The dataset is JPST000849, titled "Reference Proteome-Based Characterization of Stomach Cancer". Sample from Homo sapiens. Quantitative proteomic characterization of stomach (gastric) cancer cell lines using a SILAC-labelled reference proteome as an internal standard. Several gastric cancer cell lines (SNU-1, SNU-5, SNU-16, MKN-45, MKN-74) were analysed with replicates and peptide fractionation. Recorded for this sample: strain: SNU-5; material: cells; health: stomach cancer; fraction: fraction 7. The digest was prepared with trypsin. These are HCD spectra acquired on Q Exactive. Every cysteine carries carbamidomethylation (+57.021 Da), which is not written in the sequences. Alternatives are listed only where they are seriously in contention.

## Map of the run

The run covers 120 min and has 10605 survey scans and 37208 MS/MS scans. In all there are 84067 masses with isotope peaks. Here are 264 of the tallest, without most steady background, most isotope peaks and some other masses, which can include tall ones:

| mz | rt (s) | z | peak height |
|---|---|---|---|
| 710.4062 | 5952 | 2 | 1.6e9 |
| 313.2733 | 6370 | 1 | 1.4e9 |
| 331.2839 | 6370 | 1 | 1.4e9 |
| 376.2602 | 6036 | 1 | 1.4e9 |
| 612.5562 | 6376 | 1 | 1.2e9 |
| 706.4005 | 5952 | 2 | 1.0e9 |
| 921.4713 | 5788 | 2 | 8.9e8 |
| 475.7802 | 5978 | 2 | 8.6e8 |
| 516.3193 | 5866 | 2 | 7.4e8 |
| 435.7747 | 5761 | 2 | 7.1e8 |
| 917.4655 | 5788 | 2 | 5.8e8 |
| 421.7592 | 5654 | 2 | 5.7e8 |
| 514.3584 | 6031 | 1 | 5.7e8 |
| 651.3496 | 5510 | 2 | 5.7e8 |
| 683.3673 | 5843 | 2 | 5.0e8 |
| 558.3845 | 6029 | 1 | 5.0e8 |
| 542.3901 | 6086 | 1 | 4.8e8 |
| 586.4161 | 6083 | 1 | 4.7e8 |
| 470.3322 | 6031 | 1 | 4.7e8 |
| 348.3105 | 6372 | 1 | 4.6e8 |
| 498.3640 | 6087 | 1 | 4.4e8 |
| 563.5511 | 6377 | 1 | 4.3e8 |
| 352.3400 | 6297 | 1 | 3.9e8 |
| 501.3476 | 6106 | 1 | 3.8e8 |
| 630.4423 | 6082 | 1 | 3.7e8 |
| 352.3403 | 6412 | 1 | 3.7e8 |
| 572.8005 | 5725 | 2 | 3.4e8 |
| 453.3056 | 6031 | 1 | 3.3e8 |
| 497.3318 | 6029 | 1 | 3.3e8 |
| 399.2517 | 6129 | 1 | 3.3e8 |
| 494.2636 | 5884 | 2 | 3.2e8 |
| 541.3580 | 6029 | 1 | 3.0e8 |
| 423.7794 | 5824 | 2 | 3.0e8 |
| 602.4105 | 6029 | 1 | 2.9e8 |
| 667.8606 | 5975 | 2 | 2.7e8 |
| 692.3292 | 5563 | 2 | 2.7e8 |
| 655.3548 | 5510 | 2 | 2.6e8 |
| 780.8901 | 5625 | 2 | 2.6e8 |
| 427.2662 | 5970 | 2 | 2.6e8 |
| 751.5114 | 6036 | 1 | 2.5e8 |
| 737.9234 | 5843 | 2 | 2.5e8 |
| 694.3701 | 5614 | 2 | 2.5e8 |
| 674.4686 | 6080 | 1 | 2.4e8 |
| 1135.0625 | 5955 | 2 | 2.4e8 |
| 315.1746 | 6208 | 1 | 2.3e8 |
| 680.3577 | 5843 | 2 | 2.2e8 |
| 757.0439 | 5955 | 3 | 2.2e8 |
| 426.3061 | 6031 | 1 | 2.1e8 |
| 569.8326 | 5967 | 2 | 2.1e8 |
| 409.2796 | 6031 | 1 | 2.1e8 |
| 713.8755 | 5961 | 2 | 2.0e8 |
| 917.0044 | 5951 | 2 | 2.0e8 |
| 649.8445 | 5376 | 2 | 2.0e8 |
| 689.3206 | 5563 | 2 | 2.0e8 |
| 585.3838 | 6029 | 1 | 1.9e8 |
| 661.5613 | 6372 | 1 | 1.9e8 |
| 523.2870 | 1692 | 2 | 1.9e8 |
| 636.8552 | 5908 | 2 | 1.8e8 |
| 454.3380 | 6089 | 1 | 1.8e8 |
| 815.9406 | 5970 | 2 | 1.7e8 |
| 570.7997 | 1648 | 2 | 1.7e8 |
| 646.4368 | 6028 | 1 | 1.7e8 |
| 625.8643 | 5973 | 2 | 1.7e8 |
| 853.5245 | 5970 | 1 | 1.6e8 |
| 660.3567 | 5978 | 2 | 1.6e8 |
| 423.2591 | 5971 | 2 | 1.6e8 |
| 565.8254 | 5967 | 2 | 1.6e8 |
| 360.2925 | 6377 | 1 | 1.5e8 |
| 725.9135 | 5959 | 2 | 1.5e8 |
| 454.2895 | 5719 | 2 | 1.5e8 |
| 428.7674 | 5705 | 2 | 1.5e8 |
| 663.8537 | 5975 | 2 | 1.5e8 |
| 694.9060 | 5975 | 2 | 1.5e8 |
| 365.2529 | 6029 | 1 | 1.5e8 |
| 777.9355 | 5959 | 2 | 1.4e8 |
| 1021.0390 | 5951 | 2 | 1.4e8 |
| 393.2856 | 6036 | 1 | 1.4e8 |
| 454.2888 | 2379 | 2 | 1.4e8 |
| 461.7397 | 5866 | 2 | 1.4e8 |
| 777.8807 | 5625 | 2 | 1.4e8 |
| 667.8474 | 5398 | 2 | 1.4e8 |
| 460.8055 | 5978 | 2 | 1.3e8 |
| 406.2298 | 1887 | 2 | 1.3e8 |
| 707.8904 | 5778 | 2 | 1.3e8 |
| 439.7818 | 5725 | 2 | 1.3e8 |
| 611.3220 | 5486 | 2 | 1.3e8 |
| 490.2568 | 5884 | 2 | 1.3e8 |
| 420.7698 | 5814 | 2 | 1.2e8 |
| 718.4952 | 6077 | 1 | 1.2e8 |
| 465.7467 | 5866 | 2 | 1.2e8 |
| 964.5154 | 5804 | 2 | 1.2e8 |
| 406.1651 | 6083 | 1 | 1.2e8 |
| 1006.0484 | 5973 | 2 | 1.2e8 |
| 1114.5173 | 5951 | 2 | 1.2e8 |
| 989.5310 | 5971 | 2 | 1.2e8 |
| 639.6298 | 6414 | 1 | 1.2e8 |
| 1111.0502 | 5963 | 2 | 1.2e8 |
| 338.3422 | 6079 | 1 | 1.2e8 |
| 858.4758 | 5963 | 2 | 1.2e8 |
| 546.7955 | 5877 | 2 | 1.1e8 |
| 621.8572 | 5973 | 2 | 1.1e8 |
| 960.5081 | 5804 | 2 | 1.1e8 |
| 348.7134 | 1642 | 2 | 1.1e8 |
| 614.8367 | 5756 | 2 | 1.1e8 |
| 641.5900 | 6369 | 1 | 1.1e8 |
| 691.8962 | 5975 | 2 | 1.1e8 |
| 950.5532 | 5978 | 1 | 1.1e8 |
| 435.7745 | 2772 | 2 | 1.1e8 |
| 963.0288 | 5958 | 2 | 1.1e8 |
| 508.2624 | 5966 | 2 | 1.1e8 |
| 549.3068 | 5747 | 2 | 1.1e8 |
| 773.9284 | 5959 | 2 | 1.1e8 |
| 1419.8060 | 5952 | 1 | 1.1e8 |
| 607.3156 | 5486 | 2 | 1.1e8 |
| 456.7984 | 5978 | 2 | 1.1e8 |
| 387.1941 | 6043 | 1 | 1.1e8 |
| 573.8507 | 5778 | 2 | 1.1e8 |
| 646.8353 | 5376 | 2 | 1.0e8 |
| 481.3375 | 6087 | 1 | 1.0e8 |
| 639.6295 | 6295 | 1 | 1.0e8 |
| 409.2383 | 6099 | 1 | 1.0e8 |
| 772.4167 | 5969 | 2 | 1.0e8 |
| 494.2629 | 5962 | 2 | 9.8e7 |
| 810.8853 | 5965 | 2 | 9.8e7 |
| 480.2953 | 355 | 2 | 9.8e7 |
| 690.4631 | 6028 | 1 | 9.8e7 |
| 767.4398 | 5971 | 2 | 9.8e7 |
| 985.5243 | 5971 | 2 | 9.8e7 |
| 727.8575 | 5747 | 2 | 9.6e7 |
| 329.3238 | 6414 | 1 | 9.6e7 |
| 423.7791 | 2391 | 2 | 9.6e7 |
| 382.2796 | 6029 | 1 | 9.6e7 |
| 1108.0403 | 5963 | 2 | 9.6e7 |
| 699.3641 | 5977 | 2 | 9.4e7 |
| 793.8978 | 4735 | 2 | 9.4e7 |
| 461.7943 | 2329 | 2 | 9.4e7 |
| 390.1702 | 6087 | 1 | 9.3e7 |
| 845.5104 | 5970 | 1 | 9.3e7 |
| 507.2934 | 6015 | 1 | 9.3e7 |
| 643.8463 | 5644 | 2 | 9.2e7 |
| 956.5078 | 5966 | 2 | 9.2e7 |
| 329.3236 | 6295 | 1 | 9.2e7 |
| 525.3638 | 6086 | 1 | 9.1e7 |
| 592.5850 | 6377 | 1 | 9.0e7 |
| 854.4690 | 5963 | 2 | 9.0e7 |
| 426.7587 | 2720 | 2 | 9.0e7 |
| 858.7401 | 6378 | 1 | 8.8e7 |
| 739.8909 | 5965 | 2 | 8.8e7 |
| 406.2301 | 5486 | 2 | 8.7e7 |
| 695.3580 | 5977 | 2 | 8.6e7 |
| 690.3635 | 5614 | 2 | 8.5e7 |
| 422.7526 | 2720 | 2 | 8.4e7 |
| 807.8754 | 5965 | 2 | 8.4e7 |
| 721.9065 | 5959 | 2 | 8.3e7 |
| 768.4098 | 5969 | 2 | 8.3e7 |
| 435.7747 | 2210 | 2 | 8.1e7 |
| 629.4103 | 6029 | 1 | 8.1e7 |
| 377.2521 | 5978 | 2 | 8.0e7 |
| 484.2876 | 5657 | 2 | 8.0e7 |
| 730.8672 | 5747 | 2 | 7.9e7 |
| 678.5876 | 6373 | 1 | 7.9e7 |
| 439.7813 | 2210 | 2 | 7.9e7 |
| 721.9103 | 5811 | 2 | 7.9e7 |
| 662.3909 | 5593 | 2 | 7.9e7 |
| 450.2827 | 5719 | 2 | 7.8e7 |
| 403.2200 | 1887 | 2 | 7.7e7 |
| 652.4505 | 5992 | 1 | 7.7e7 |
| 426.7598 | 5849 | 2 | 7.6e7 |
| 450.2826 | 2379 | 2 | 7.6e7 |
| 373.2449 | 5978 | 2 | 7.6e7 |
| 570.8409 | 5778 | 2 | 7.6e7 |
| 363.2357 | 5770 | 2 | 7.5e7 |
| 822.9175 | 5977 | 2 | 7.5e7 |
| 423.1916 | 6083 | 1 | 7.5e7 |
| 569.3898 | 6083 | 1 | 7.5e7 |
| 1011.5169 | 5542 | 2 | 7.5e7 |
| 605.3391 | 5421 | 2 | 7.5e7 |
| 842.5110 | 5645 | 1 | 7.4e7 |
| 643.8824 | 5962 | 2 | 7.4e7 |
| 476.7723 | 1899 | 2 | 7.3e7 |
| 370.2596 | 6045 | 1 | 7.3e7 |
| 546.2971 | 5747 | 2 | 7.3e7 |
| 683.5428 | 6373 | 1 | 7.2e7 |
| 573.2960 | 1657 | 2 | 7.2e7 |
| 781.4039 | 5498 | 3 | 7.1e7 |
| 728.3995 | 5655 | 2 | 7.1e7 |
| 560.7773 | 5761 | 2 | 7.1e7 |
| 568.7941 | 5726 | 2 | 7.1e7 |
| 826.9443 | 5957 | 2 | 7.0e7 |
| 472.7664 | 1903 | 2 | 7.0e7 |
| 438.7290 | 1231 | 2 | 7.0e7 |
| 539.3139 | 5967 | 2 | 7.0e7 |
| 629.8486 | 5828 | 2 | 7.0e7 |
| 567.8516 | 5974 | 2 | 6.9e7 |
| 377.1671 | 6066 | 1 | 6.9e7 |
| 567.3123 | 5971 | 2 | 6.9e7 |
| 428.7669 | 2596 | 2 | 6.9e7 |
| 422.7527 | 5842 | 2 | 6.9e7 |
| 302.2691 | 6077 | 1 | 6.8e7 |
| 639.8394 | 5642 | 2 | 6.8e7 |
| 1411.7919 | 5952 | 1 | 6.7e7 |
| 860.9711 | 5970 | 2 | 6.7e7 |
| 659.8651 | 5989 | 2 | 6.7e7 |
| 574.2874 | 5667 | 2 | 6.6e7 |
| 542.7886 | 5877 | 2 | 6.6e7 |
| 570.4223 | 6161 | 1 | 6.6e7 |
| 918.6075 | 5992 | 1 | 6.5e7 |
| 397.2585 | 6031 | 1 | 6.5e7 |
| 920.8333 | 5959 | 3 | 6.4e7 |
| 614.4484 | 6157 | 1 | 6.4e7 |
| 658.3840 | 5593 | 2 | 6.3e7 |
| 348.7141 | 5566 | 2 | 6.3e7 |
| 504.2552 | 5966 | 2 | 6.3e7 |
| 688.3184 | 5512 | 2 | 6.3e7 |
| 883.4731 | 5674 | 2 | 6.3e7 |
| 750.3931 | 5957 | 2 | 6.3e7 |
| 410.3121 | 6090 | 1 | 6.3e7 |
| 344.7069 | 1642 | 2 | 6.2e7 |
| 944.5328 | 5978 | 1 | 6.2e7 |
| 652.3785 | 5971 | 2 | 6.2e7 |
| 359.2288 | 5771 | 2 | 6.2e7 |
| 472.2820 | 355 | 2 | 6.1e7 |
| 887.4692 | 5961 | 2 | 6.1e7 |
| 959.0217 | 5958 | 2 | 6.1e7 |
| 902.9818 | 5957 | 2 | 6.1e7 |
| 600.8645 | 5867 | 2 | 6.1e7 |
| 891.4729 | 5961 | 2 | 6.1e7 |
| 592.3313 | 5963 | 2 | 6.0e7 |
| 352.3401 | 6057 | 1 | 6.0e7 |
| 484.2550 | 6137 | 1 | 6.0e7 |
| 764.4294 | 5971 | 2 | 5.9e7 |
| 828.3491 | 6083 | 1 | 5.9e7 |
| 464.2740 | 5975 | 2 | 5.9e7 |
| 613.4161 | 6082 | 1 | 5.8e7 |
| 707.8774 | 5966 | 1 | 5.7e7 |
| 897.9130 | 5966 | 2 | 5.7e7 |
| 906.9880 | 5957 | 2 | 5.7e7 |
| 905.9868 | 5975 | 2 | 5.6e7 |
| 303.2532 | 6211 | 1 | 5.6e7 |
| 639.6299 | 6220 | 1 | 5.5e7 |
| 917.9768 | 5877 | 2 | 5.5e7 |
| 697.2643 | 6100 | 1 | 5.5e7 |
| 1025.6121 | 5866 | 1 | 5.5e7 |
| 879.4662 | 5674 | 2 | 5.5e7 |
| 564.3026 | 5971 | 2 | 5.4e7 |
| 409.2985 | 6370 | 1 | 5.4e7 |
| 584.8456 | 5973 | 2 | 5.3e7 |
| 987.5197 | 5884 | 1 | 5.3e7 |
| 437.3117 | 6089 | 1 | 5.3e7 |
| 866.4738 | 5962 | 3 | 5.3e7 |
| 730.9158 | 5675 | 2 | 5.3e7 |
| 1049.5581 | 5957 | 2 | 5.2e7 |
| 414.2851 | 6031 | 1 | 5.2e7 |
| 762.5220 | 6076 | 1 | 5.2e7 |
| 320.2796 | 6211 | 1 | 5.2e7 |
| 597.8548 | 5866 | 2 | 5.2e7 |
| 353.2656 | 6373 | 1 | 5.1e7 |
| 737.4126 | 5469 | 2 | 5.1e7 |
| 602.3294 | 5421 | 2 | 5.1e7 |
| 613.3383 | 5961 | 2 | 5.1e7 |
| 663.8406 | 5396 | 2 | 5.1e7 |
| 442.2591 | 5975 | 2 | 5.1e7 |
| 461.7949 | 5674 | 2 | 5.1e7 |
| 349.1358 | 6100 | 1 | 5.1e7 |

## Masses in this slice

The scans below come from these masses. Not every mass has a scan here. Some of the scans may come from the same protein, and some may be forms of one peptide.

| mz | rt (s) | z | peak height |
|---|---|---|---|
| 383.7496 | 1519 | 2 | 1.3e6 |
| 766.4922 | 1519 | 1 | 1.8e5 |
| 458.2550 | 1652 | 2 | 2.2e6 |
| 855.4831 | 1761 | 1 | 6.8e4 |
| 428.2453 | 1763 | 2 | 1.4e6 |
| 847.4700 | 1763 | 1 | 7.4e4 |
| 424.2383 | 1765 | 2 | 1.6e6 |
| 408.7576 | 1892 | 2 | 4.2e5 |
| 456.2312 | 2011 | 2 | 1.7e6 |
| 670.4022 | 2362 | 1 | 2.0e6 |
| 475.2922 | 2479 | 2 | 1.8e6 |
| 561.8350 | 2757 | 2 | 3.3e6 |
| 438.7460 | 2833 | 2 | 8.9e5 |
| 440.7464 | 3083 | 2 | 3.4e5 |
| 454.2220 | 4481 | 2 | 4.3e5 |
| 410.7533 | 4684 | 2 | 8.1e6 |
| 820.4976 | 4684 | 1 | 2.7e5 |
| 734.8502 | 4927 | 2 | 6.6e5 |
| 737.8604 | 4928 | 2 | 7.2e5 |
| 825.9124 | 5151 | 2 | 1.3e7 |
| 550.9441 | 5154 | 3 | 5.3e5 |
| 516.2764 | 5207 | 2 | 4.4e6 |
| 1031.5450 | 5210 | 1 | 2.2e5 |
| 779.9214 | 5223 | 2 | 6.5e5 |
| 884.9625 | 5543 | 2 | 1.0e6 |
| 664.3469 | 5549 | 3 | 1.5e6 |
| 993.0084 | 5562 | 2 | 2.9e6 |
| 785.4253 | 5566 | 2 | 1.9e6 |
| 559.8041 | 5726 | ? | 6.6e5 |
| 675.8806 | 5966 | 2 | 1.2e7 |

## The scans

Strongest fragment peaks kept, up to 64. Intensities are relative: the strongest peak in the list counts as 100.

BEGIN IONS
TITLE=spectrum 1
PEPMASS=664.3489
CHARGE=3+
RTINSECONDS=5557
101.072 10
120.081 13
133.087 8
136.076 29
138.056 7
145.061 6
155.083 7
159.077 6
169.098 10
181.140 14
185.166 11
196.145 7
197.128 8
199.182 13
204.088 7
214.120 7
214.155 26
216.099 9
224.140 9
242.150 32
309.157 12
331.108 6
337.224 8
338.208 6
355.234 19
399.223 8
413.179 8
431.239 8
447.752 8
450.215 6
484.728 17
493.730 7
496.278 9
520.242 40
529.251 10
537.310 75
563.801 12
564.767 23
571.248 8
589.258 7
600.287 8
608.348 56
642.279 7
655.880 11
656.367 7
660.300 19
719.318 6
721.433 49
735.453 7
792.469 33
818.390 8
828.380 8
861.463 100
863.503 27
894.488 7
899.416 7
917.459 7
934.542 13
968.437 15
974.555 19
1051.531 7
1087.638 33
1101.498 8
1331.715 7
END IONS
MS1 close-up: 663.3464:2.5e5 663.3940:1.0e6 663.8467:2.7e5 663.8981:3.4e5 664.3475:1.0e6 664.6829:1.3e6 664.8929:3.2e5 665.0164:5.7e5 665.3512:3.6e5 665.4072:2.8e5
Marked peaks:
m/z 181.140: y1 +R(+6)
m/z 537.310: y5
m/z 608.348: y6 +A
m/z 721.433: y7 +L
m/z 792.469: y8 +A
m/z 863.503: y9 +A
m/z 934.542: y10 +A
m/z 145.061: b2 +SG
m/z 216.099: b3 +A
m/z 589.258: b8
m/z 660.300: b9 +A
m/z 828.380: b11 +PA
m/z 899.416: b12 +A
m/z 413.179: b6-H2O
m/z 571.248: b8-H2O
m/z 642.279: b9-H2O
m/z 968.437: b13-H2O
m/z 214.120: int. AAA
Possible sequences:
  SGASGASAAPAASAAAALAPSATR(+6), confident

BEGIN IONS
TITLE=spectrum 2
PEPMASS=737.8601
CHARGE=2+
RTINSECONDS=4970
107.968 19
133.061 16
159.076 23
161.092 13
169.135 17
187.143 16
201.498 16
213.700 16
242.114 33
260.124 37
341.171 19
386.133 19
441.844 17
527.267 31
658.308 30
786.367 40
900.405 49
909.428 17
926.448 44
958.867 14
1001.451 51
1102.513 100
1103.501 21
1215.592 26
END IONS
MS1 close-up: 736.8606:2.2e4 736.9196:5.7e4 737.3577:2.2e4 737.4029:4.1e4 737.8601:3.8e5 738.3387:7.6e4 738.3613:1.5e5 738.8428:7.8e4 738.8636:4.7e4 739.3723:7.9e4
Marked peaks:
m/z 341.171: y2 +CR(+6)
m/z 527.267: y4 +SV
m/z 658.308: y5 +M
m/z 786.367: y6 +Q
m/z 900.405: y7 +N
m/z 1001.451: y8 +T
m/z 1102.513: y9 +T
m/z 1215.592: y10 +L
m/z 159.076: b2 +TG
m/z 260.124: b3 +T
m/z 242.114: b3-H2O
Possible sequences:
  TGTLTTNQMSVCR(+6), confident

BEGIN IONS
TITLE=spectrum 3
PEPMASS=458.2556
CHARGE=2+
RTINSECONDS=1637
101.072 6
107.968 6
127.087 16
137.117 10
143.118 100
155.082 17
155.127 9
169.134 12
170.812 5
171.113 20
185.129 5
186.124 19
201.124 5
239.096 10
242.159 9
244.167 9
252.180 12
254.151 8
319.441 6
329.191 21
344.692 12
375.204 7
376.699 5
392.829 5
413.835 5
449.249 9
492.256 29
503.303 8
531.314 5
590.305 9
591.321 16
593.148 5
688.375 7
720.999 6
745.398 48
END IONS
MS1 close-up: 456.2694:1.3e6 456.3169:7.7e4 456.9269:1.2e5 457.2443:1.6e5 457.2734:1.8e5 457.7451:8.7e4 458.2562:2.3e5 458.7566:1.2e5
Marked peaks:
m/z 155.127: y1 +K(+8)
m/z 242.159: y2 +S
m/z 329.191: y3 +S
m/z 492.256: y4 +Y
m/z 591.321: y5 +V
m/z 688.375: y6 +P
m/z 344.692: y6++
m/z 745.398: y7 +G
m/z 171.113: b2 +GI
m/z 137.117: y1-H2O
m/z 143.118: a2
m/z 449.249: precursor-H2O++
m/z 127.087: int. GP-CO
m/z 155.082: int. GP
m/z 254.151: int. GPV
Possible sequences:
  GIGPVYSSK(+8), confident

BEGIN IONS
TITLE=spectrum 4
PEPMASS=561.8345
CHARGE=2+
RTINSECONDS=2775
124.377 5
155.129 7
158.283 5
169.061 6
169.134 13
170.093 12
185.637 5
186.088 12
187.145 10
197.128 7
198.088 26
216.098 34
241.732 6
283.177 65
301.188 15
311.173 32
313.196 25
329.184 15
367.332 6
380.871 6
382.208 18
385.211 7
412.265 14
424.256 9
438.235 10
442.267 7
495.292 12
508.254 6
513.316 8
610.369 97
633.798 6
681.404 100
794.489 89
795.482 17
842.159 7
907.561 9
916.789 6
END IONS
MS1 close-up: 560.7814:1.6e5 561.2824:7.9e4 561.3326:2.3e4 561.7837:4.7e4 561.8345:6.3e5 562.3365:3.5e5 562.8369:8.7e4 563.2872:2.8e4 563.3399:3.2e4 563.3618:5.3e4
Marked peaks:
m/z 155.129: y1 +K(+8)
m/z 313.196: y3 +SA
m/z 412.265: y4 +V
m/z 513.316: y5 +T
m/z 610.369: y6 +P
m/z 681.404: y7 +A
m/z 794.489: y8 +L
m/z 907.561: y9 +I
m/z 216.098: b3 +GGT
m/z 329.184: b4 +I
m/z 442.267: b5 +L
m/z 198.088: b3-H2O
m/z 311.173: b4-H2O
m/z 424.256: b5-H2O
m/z 495.292: b6-H2O
m/z 301.188: a4
m/z 385.211: int. PTVS
Possible sequences:
  GGTILAPTVSAK(+8), confident

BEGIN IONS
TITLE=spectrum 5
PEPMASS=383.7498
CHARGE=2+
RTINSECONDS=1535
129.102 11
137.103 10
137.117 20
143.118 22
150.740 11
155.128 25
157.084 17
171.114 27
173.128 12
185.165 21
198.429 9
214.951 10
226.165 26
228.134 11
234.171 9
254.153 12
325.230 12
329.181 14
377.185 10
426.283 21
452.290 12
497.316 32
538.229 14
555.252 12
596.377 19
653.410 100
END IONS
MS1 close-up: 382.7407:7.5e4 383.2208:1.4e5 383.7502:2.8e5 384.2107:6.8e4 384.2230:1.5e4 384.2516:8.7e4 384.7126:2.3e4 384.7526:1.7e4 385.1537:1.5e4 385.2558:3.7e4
Marked peaks:
m/z 155.128: y1 +K(+8)
m/z 226.165: y2 +A
m/z 325.230: y3 +V
m/z 426.283: y4 +T
m/z 497.316: y5 +A
m/z 653.410: y7 +GV
m/z 171.114: b2 +LG
m/z 137.117: y1-H2O
m/z 143.118: a2
m/z 228.134: int. GVA
m/z 329.181: int. GVAT
Possible sequences:
  LGVATVAK(+8), confident

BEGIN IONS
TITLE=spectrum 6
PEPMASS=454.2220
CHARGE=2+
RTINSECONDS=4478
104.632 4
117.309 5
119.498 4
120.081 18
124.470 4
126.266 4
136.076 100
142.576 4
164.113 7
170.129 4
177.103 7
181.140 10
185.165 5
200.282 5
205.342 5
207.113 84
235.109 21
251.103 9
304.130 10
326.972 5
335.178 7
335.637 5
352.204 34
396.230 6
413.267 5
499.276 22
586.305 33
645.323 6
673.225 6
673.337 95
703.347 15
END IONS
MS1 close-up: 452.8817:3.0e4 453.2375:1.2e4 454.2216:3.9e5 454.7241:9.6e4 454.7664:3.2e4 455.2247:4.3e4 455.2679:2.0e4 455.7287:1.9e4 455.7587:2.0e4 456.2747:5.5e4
Marked peaks:
m/z 181.140: y1 +R(+6)
m/z 352.204: y4 +GGG
m/z 499.276: y5 +F
m/z 586.305: y6 +S
m/z 673.337: y7 +S
m/z 235.109: b2 +AY
m/z 164.113: y1-NH3
m/z 335.178: y4-NH3
m/z 304.130: b3-H2O
m/z 207.113: a2
m/z 251.103: int. YS
m/z 120.081: imm(F)
m/z 136.076: imm(Y)
Possible sequences:
  AYSSFGGGR(+6), confident

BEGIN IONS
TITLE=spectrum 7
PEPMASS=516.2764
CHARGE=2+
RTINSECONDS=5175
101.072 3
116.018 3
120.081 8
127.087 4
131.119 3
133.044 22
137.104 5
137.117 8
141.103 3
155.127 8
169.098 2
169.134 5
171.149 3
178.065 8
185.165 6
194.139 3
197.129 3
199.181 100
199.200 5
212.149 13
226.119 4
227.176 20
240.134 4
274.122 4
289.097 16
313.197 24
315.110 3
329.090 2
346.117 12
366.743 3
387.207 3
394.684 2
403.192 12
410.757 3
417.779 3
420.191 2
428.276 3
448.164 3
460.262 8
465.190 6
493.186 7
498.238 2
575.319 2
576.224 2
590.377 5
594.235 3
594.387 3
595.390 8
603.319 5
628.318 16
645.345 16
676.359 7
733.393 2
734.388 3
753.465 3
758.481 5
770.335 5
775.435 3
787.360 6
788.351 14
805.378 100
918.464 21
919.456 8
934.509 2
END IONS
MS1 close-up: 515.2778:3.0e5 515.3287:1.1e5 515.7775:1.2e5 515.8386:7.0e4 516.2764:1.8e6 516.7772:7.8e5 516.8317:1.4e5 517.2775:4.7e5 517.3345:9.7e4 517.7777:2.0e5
Marked peaks:
m/z 155.127: y1 +K(+8)
m/z 212.149: y2 +G
m/z 313.197: y3 +T
m/z 460.262: y4 +F
m/z 645.345: y6 +QG
m/z 805.378: y7 +C
m/z 403.192: y7++
m/z 918.464: y8 +I
m/z 227.176: b2 +II
m/z 387.207: b3 +C
m/z 137.117: y1-H2O
m/z 194.139: y2-H2O
m/z 628.318: y6-NH3
m/z 787.360: y7-H2O
m/z 788.351: y7-NH3
m/z 394.684: y7-NH3++
m/z 498.238: b4-NH3
m/z 199.181: a2
m/z 274.122: int. IC
m/z 289.097: int. CQ
m/z 346.117: int. CQG
m/z 493.186: int. CQGF
m/z 101.072: imm(Q)
m/z 120.081: imm(F)
m/z 133.044: imm(C(cam))
Possible sequences:
  IICQGFTGK(+8), confident

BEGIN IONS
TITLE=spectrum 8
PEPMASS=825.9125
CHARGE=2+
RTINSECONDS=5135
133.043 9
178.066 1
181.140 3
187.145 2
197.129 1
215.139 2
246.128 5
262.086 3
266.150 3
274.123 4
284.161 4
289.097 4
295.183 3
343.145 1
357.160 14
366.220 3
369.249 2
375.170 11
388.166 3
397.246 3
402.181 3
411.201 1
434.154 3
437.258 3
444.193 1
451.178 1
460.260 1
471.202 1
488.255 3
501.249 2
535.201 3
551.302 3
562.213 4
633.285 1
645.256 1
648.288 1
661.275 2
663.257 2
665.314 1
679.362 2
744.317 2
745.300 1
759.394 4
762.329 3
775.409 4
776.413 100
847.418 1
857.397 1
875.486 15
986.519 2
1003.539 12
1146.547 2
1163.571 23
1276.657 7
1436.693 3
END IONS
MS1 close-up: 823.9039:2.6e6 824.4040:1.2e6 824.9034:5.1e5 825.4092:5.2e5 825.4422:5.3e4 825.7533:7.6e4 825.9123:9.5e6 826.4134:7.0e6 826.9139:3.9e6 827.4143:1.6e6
Marked peaks:
m/z 181.140: y1 +R(+6)
m/z 295.183: y2 +N
m/z 366.220: y3 +A
m/z 437.258: y4 +A
m/z 551.302: y5 +N
m/z 679.362: y6 +Q
m/z 776.413: y7 +P
m/z 875.486: y8 +V
m/z 1003.539: y9 +Q
m/z 1163.571: y10 +C
m/z 1276.657: y11 +L
m/z 1436.693: y12 +C
m/z 215.139: b2 +IT
m/z 375.170: b3 +C
m/z 488.255: b4 +L
m/z 648.288: b5 +C
m/z 986.519: y9-NH3
m/z 1146.547: y10-NH3
m/z 197.129: b2-H2O
m/z 357.160: b3-H2O
m/z 857.397: b7-H2O
m/z 187.145: a2
m/z 460.260: a4
m/z 246.128: int. CL-CO
m/z 262.086: int. TC
m/z 274.123: int. CL
m/z 289.097: int. CQ
m/z 388.166: int. CQV
m/z 402.181: int. LCQ
m/z 411.201: int. PQNA
m/z 434.154: int. CLC
m/z 501.249: int. LCQV
m/z 535.201: int. TCLC
m/z 562.213: int. CLCQ
m/z 133.043: imm(C(cam))
Possible sequences:
  ITCLCQVPQNAANR(+6), confident

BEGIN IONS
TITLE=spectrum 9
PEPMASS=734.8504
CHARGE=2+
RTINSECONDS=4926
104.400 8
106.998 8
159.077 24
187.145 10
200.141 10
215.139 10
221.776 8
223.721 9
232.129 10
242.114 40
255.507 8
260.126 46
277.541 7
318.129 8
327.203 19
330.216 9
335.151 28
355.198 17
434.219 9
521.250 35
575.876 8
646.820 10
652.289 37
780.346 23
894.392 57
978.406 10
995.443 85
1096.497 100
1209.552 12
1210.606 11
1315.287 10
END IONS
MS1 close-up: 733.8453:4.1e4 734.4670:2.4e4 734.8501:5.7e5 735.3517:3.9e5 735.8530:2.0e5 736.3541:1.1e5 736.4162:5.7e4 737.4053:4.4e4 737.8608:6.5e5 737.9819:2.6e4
Compared with scan 2, the neutral mass is about 6.02 Da lighter. The peaks in common include scan 2's b2 and b3. Shifted by that mass: scan 2's y2 to 335.151, y4 to 521.250, y5 to 652.289, y6 to 780.346, y7 to 894.392.
Marked peaks:
m/z 335.151: y2 +CR
m/z 434.219: y3 +V
m/z 521.250: y4 +S
m/z 652.289: y5 +M
m/z 780.346: y6 +Q
m/z 894.392: y7 +N
m/z 995.443: y8 +T
m/z 1096.497: y9 +T
m/z 159.077: b2 +TG
m/z 260.126: b3 +T
m/z 978.406: y8-NH3
m/z 646.820: y11-H2O++
m/z 242.114: b3-H2O
m/z 355.198: b4-H2O
m/z 232.129: a3
m/z 187.145: int. TL-CO
m/z 215.139: int. TL
Possible sequences:
  TGTLTTNQMSVCR, confident

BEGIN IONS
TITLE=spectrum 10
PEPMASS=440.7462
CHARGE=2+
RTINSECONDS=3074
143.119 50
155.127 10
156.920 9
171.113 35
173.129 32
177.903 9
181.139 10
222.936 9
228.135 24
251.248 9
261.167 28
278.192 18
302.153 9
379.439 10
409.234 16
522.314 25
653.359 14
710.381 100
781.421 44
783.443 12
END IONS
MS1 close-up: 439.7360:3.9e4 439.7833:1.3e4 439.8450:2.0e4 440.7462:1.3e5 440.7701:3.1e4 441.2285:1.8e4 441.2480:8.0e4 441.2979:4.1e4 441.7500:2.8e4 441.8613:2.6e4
Marked peaks:
m/z 181.139: y1 +R(+6)
m/z 278.192: y2 +P
m/z 409.234: y3 +M
m/z 522.314: y4 +L
m/z 653.359: y5 +M
m/z 710.381: y6 +G
m/z 781.421: y7 +A
m/z 171.113: b2 +VA
m/z 228.135: b3 +G
m/z 261.167: y2-NH3
m/z 143.119: a2
m/z 302.153: int. GML
Possible sequences:
  VAGMLMPR(+6), confident

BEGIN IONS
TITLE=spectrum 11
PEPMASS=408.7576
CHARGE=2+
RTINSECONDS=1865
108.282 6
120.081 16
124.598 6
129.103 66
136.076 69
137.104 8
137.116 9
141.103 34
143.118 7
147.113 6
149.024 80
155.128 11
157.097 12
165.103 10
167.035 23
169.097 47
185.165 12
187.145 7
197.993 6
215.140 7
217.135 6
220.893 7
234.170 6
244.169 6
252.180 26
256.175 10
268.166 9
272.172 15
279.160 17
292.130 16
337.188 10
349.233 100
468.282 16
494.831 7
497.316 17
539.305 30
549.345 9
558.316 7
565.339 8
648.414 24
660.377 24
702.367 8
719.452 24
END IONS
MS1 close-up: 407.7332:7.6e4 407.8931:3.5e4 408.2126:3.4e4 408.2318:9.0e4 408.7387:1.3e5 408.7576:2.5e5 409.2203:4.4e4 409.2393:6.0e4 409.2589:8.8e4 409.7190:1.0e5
Marked peaks:
m/z 155.128: y1 +K(+8)
m/z 252.180: y2 +P
m/z 349.233: y3 +P
m/z 549.345: y5 +SL
m/z 648.414: y6 +V
m/z 719.452: y7 +A
m/z 169.097: b2 +PA
m/z 268.166: b3 +V
m/z 468.282: b5 +SL
m/z 565.339: b6 +P
m/z 137.116: y1-H2O
m/z 234.170: y2-H2O
m/z 337.188: b4-H2O
m/z 141.103: a2
Possible sequences:
  PAVSLPPK(+8), confident

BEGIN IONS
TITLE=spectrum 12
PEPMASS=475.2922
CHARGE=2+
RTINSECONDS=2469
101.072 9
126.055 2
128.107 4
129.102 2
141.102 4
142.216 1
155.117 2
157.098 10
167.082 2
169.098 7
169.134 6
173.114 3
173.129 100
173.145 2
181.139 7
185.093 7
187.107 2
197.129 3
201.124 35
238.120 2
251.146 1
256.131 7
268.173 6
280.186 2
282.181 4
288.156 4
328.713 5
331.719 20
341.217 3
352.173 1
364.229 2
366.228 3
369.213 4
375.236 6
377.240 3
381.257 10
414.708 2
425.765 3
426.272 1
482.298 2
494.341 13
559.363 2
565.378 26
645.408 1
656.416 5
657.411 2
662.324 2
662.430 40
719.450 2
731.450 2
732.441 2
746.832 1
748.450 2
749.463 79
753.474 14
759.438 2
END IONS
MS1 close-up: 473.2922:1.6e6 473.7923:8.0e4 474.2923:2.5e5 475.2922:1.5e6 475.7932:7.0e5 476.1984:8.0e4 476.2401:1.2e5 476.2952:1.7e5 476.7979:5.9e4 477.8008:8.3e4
Marked peaks:
m/z 181.139: y1 +R(+6)
m/z 268.173: y2 +S
m/z 381.257: y3 +I
m/z 494.341: y4 +L
m/z 565.378: y5 +A
m/z 662.430: y6 +P
m/z 331.719: y6++
m/z 749.463: y7 +S
m/z 375.236: y7++
m/z 201.124: b2 +TV
m/z 288.156: b3 +S
m/z 251.146: y2-NH3
m/z 364.229: y3-NH3
m/z 645.408: y6-NH3
m/z 731.450: y7-H2O
m/z 732.441: y7-NH3
m/z 366.228: y7-H2O++
m/z 173.129: a2
m/z 141.102: int. PA-CO
m/z 157.098: int. SP-CO
m/z 167.082: int. SP-H2O
m/z 169.098: int. PA
m/z 185.093: int. SP
m/z 187.107: int. VS
m/z 238.120: int. SPA-H2O
m/z 256.131: int. SPA
m/z 282.181: int. PAL
m/z 369.213: int. SPAL
m/z 482.298: int. PALIS
Possible sequences:
  TVSPALISR(+6), confident

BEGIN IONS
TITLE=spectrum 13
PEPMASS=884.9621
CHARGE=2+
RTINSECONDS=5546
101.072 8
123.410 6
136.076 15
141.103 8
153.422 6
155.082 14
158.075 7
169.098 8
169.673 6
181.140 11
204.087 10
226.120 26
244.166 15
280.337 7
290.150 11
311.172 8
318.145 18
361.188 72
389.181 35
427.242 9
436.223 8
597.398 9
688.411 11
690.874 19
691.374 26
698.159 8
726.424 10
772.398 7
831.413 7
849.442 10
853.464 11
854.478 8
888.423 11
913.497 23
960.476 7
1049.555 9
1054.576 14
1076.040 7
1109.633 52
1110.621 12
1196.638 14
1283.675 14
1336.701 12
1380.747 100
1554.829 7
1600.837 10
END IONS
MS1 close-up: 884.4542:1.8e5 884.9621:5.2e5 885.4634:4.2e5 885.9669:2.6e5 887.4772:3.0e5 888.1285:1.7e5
Marked peaks:
m/z 181.140: y1 +R(+6)
m/z 913.497: y9
m/z 1109.633: y11 +PV
m/z 1196.638: y12 +S
m/z 1283.675: y13 +S
m/z 1380.747: y14 +P
m/z 690.874: y14++
m/z 772.398: y15++ +Y
m/z 1600.837: y16 +G
m/z 849.442: y17++ +P
m/z 169.098: b2 +AP
m/z 226.120: b3 +G
m/z 389.181: b4 +Y
m/z 141.103: a2
m/z 361.188: a4
m/z 155.082: int. PG
m/z 318.145: int. PGY
m/z 136.076: imm(Y)
m/z 691.374: y14++ isotope
Possible sequences:
  APGYPSSPVTTASGTTLR(+6), confident

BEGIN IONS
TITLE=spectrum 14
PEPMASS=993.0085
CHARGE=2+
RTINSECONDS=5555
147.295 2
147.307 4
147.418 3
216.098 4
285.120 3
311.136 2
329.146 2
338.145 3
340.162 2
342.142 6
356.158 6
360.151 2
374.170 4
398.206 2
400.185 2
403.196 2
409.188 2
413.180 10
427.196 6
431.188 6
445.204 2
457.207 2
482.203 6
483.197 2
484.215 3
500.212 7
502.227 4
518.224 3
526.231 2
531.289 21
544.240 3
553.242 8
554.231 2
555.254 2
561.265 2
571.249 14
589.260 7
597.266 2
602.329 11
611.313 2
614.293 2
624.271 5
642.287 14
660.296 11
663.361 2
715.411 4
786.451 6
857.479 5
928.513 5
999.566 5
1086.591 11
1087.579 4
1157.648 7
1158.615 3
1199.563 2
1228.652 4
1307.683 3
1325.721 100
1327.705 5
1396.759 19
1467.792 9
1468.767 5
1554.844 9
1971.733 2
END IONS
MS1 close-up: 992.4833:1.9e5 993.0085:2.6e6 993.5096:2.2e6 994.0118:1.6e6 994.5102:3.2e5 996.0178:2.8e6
Relative to scan 1, the neutral mass is about 6.02 Da lighter. Shared peaks include that scan's b3, b8 and b9. Shifted by that mass: that scan's y5 to 531.289, y6 to 602.329, y7 to 715.411, y8 to 786.451, y9 to 857.479.
Marked peaks:
m/z 531.289: y5
m/z 602.329: y6 +A
m/z 715.411: y7 +L
m/z 786.451: y8 +A
m/z 857.479: y9 +A
m/z 928.513: y10 +A
m/z 999.566: y11 +A
m/z 1086.591: y12 +S
m/z 1157.648: y13 +A
m/z 1228.652: y14 +A
m/z 1325.721: y15 +P
m/z 663.361: y15++
m/z 1396.759: y16 +A
m/z 1467.792: y17 +A
m/z 1554.844: y18 +S
m/z 216.098: b3 +SGA
m/z 360.151: b5 +SG
m/z 431.188: b6 +A
m/z 518.224: b7 +S
m/z 589.260: b8 +A
m/z 660.296: b9 +A
m/z 1199.563: b16
m/z 285.120: b4-H2O
m/z 342.142: b5-H2O
m/z 413.180: b6-H2O
m/z 500.212: b7-H2O
m/z 571.249: b8-H2O
m/z 642.287: b9-H2O
m/z 403.196: a6
m/z 561.265: a8
m/z 398.206: int. PAASA
Possible sequences:
  SGASGASAAPAASAAAALAPSATR, confident

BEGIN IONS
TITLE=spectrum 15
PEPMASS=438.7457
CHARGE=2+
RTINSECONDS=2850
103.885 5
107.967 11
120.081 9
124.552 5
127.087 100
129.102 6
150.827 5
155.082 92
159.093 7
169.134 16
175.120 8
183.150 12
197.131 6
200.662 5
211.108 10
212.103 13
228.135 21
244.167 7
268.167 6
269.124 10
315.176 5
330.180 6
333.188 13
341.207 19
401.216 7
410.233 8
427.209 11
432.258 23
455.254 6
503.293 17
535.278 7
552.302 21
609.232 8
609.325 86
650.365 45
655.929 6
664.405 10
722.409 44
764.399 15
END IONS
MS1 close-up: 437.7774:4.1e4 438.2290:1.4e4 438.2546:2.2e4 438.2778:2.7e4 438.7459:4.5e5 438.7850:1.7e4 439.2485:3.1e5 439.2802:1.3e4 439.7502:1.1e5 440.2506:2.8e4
Marked peaks:
m/z 341.207: y2 +WK(+8)
m/z 455.254: y3 +N
m/z 552.302: y4 +P
m/z 609.325: y5 +G
m/z 722.409: y6 +L
m/z 410.233: y7++ +P
m/z 155.082: b2 +GP
m/z 268.167: b3 +L
m/z 535.278: y4-NH3
m/z 127.087: a2
m/z 212.103: int. PN
m/z 269.124: int. GPN
m/z 159.093: imm(W)
Possible sequences:
  GPLGPNWK(+8), confident

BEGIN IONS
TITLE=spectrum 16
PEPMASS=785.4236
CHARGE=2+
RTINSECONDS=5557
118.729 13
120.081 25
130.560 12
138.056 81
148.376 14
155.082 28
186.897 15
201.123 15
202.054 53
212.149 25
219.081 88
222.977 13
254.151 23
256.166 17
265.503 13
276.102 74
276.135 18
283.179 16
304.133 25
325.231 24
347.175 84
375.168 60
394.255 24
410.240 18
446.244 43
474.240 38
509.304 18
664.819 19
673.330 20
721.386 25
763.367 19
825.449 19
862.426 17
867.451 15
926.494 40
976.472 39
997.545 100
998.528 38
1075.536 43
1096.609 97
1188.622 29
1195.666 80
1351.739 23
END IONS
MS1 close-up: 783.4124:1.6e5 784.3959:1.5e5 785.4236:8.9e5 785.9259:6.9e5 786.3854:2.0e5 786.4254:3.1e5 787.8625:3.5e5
Marked peaks:
m/z 212.149: y2 +GK(+8)
m/z 325.231: y3 +I
m/z 825.449: y8
m/z 926.494: y9 +T
m/z 997.545: y10 +A
m/z 1096.609: y11 +V
m/z 1195.666: y12 +V
m/z 219.081: b2 +AM(ox)
m/z 276.102: b3 +G
m/z 375.168: b4 +V
m/z 474.240: b5 +V
m/z 155.082: b2-CH4SO
m/z 410.240: b5-CH4SO
m/z 347.175: a4
m/z 446.244: a5
m/z 256.166: int. GVV
m/z 304.133: int. M(ox)GV
Possible sequences:
  AM(ox)GVVVATGVNTEIGK(+8), confident

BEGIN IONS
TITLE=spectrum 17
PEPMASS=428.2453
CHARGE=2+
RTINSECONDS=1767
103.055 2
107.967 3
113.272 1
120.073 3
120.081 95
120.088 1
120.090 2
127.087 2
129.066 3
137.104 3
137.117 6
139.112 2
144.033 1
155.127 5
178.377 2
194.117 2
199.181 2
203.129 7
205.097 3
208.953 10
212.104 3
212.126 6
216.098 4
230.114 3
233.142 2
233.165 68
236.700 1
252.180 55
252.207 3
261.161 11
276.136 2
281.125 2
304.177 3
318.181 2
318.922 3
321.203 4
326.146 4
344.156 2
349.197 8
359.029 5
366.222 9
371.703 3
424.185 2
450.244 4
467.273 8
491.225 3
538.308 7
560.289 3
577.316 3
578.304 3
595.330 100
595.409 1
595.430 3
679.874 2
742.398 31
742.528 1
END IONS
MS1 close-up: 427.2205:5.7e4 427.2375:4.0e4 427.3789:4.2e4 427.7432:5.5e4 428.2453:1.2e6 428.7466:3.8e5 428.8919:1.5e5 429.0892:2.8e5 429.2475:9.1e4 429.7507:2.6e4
Marked peaks:
m/z 155.127: y1 +K(+8)
m/z 252.180: y2 +P
m/z 366.222: y3 +N
m/z 467.273: y4 +T
m/z 538.308: y5 +A
m/z 595.330: y6 +G
m/z 742.398: y7 +F
m/z 371.703: y7++
m/z 261.161: b2 +LF
m/z 318.181: b3 +G
m/z 137.117: y1-H2O
m/z 349.197: y3-NH3
m/z 450.244: y4-NH3
m/z 577.316: y6-H2O
m/z 578.304: y6-NH3
m/z 233.165: a2
m/z 129.066: int. GA
m/z 205.097: int. FG
m/z 212.104: int. NP
m/z 216.098: int. TN
m/z 230.114: int. GAT
m/z 276.136: int. FGA
m/z 344.156: int. GATN
m/z 120.081: imm(F)
Possible sequences:
  LFGATNPK(+8), confident

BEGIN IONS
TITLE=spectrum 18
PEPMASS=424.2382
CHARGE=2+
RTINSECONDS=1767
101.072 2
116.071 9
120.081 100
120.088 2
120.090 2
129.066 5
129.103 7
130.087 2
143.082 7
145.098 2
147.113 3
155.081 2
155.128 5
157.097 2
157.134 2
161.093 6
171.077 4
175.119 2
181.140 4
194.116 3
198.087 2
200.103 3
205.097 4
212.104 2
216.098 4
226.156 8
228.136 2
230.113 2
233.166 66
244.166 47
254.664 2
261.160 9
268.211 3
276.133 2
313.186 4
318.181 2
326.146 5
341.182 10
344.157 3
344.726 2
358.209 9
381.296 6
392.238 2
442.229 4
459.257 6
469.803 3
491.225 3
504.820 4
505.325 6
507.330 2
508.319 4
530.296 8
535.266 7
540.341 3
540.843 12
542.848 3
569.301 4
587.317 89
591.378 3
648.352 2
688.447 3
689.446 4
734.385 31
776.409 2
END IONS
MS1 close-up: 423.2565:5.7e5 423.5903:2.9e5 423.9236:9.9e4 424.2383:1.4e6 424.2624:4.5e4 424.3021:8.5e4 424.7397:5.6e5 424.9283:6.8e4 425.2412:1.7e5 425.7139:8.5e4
Against scan 17, this peptide measures about 8.01 Da lighter. Shared peaks include scan 17's b2 and b3. Moved by the same mass: that scan's y1 to 147.113, y2 to 244.166, y3 to 358.209, y4 to 459.257, y5 to 530.296.
Marked peaks:
m/z 147.113: y1 +K
m/z 244.166: y2 +P
m/z 358.209: y3 +N
m/z 459.257: y4 +T
m/z 530.296: y5 +A
m/z 587.317: y6 +G
m/z 734.385: y7 +F
m/z 261.160: b2 +LF
m/z 318.181: b3 +G
m/z 129.103: y1-H2O
m/z 130.087: y1-NH3
m/z 226.156: y2-H2O
m/z 341.182: y3-NH3
m/z 442.229: y4-NH3
m/z 569.301: y6-H2O
m/z 233.166: a2
m/z 101.072: int. GA-CO
m/z 129.066: int. GA
m/z 198.087: int. TN-H2O
m/z 205.097: int. FG
m/z 212.104: int. NP
m/z 216.098: int. TN
m/z 230.113: int. GAT
m/z 276.133: int. FGA
m/z 344.157: int. GATN
m/z 120.081: imm(F)
Possible sequences:
  LFGATNPK, confident

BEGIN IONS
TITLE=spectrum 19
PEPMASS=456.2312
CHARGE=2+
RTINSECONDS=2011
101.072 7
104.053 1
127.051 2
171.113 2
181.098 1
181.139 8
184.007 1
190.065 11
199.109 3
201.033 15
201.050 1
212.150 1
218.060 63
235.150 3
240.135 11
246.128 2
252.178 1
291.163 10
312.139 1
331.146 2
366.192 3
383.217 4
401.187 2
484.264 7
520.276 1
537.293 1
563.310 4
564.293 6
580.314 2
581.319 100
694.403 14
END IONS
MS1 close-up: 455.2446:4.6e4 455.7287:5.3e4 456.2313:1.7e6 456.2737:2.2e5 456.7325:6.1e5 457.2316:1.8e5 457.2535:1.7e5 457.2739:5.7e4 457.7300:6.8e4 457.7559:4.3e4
Marked peaks:
m/z 181.139: y1 +R(+6)
m/z 252.178: y2 +A
m/z 383.217: y3 +M
m/z 484.264: y4 +T
m/z 581.319: y5 +P
m/z 291.163: y5++
m/z 694.403: y6 +I
m/z 218.060: b2 +GC
m/z 331.146: b3 +I
m/z 235.150: y2-NH3
m/z 366.192: y3-NH3
m/z 563.310: y5-H2O
m/z 564.293: y5-NH3
m/z 190.065: a2
m/z 171.113: int. PT-CO
m/z 181.098: int. PT-H2O
m/z 199.109: int. PT
m/z 401.187: int. PTMA
m/z 104.053: imm(M)
Possible sequences:
  GCIPTMAR(+6), confident

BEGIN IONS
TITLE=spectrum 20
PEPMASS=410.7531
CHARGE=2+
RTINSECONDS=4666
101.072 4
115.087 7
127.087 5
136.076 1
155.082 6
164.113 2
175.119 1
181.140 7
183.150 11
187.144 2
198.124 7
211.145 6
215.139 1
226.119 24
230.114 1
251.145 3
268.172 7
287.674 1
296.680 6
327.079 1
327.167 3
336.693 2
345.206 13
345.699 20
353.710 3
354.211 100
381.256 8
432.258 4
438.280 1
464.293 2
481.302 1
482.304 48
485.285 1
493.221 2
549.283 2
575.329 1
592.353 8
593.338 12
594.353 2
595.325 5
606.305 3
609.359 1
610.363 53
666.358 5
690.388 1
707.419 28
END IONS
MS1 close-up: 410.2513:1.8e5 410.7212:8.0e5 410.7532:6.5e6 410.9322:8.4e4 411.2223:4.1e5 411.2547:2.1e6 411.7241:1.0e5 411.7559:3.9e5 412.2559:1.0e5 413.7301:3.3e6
Marked peaks:
m/z 181.140: y1 +R(+6)
m/z 268.172: y2 +S
m/z 381.256: y3 +L
m/z 482.304: y4 +T
m/z 610.363: y5 +Q
m/z 707.419: y6 +P
m/z 354.211: y6++
m/z 211.145: b2 +LP
m/z 164.113: y1-NH3
m/z 251.145: y2-NH3
m/z 464.293: y4-H2O
m/z 592.353: y5-H2O
m/z 593.338: y5-NH3
m/z 296.680: y5-H2O++
m/z 690.388: y6-NH3
m/z 345.206: y6-H2O++
m/z 345.699: y6-NH3++
m/z 183.150: a2
m/z 187.144: int. TL-CO
m/z 198.124: int. PQ-CO
m/z 215.139: int. TL
m/z 226.119: int. PQ
m/z 230.114: int. QT
m/z 327.167: int. PQT
m/z 101.072: imm(Q)
Possible sequences:
  LPQTLSR(+6), confident

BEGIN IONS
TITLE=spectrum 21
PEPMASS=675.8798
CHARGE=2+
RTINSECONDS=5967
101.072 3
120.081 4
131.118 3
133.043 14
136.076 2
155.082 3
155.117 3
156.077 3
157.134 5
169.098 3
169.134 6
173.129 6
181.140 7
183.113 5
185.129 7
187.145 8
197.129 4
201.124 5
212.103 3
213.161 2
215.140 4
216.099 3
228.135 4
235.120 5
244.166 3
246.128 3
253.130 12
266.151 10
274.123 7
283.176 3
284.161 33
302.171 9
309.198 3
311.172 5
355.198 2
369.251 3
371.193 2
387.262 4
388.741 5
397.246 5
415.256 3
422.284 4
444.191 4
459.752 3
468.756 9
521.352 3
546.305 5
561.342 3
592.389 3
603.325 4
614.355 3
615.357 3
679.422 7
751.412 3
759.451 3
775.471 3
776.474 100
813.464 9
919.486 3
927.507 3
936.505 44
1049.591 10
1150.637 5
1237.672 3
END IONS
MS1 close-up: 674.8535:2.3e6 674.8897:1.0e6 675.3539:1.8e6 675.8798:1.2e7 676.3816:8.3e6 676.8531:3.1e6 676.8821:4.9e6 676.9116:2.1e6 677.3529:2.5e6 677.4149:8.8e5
Marked peaks:
m/z 181.140: y1 +R(+6)
m/z 309.198: y2 +Q
m/z 422.284: y3 +L
m/z 521.352: y4 +V
m/z 592.389: y5 +A
m/z 679.422: y6 +S
m/z 776.474: y7 +P
m/z 388.741: y7++
m/z 936.505: y8 +C
m/z 468.756: y8++
m/z 1049.591: y9 +L
m/z 1150.637: y10 +T
m/z 1237.672: y11 +S
m/z 201.124: b2 +LS
m/z 302.171: b3 +T
m/z 415.256: b4 +L
m/z 759.451: y7-NH3
m/z 919.486: y8-NH3
m/z 459.752: y8-H2O++
m/z 183.113: b2-H2O
m/z 284.161: b3-H2O
m/z 397.246: b4-H2O
m/z 173.129: a2
m/z 387.262: a4
m/z 187.145: int. TL-CO
m/z 197.129: int. TL-H2O
m/z 213.161: int. VL
m/z 215.140: int. TL
m/z 246.128: int. LC-CO
m/z 274.123: int. LC
m/z 355.198: int. PSAV
m/z 101.072: imm(Q)
m/z 133.043: imm(C(cam))
Possible sequences:
  LSTLCPSAVLQR(+6), confident

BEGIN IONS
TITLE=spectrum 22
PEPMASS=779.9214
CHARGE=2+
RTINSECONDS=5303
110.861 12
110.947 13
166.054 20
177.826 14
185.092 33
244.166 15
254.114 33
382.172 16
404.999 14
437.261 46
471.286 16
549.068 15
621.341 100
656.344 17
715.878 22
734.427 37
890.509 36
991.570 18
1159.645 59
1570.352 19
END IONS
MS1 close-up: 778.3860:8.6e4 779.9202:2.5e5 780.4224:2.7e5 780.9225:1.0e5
Marked peaks:
m/z 437.261: y4
m/z 621.341: y6 +PS
m/z 734.427: y7 +L
m/z 890.509: y9 +GV
m/z 991.570: y10 +T
m/z 1159.645: y12 +PA
m/z 715.878: y15++ +PSS
m/z 382.172: b5-H2O
m/z 185.092: int. PS
Possible sequences:
  GAPSSPATGVLPSPQGK(+8), fairly confident

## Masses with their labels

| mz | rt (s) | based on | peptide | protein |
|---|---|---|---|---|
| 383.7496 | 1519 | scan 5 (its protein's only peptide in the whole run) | LGVATVAK(+8) | PXN (rests on one peptide) |
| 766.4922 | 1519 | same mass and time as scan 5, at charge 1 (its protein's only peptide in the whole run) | LGVATVAK(+8) | PXN (rests on one peptide) |
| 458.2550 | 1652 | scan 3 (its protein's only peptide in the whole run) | GIGPVYSSK(+8) | ADSS2 (rests on one peptide) |
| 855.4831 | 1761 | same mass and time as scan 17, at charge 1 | LFGATNPK(+8) | NAA15 |
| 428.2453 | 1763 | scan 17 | LFGATNPK(+8) | NAA15 |
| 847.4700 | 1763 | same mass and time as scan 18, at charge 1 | LFGATNPK | NAA15 |
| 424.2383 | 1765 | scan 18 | LFGATNPK | NAA15 |
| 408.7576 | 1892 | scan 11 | PAVSLPPK(+8) | NAA15 |
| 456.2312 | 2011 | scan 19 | GCIPTMAR(+6) | SLC25A11 |
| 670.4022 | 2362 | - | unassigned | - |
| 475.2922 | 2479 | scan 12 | TVSPALISR(+6) | CAND1 |
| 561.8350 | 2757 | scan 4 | GGTILAPTVSAK(+8) | DDX46 |
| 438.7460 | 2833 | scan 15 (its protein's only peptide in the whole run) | GPLGPNWK(+8) | PITPNA (or a close relative) (rests on one peptide) |
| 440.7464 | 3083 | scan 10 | VAGMLMPR(+6) | PLEC |
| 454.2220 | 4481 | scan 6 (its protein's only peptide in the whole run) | AYSSFGGGR(+6) | EIF4H (rests on one peptide) |
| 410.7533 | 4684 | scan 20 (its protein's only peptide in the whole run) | LPQTLSR(+6) | AGR2 (rests on one peptide) |
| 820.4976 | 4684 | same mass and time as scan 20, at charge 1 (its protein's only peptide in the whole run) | LPQTLSR(+6) | AGR2 (rests on one peptide) |
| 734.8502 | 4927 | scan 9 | TGTLTTNQMSVCR | ATP2A2 (or a close relative) |
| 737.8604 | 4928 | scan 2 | TGTLTTNQMSVCR(+6) | ATP2A2 (or a close relative) |
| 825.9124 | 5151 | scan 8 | ITCLCQVPQNAANR(+6) | AARS1 |
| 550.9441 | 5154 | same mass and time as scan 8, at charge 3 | ITCLCQVPQNAANR(+6) | AARS1 |
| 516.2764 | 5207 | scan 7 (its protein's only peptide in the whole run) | IICQGFTGK(+8) | SUCLG1 (rests on one peptide) |
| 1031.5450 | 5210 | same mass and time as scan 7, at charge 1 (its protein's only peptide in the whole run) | IICQGFTGK(+8) | SUCLG1 (rests on one peptide) |
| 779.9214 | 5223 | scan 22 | GAPSSPATGVLPSPQGK(+8) | NUP188 |
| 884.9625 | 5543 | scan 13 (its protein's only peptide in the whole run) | APGYPSSPVTTASGTTLR(+6) | CHD8 (rests on one peptide) |
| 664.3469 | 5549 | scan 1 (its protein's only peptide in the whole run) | SGASGASAAPAASAAAALAPSATR(+6) | CENPV (rests on one peptide) |
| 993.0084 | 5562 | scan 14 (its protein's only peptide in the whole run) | SGASGASAAPAASAAAALAPSATR | CENPV (rests on one peptide) |
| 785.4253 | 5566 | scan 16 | AM(ox)GVVVATGVNTEIGK(+8) | ATP2A2 |
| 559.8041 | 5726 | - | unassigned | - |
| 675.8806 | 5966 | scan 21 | LSTLCPSAVLQR(+6) | CAND1 |

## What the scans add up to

- Scans 2, 9 and 16: 2 peptides of Sarcoplasmic/endoplasmic reticulum calcium ATPase 2 (ATP2A2, P16615). These scans cover residues 219-234 and 353-365 of its 1042 residues. 1 of the peptides could also come from a close relative.
- Scans 11, 17 and 18: 2 peptides of N-alpha-acetyltransferase 15, NatA auxiliary subunit (NAA15, Q9BXJ9). These scans cover residues 2-9 and 741-748 of its 866 residues.
- Scans 12 and 21: 2 peptides of Cullin-associated NEDD8-dissociated protein 1 (CAND1, Q86VP6). These scans cover residues 374-382 and 1130-1141 of its 1230 residues.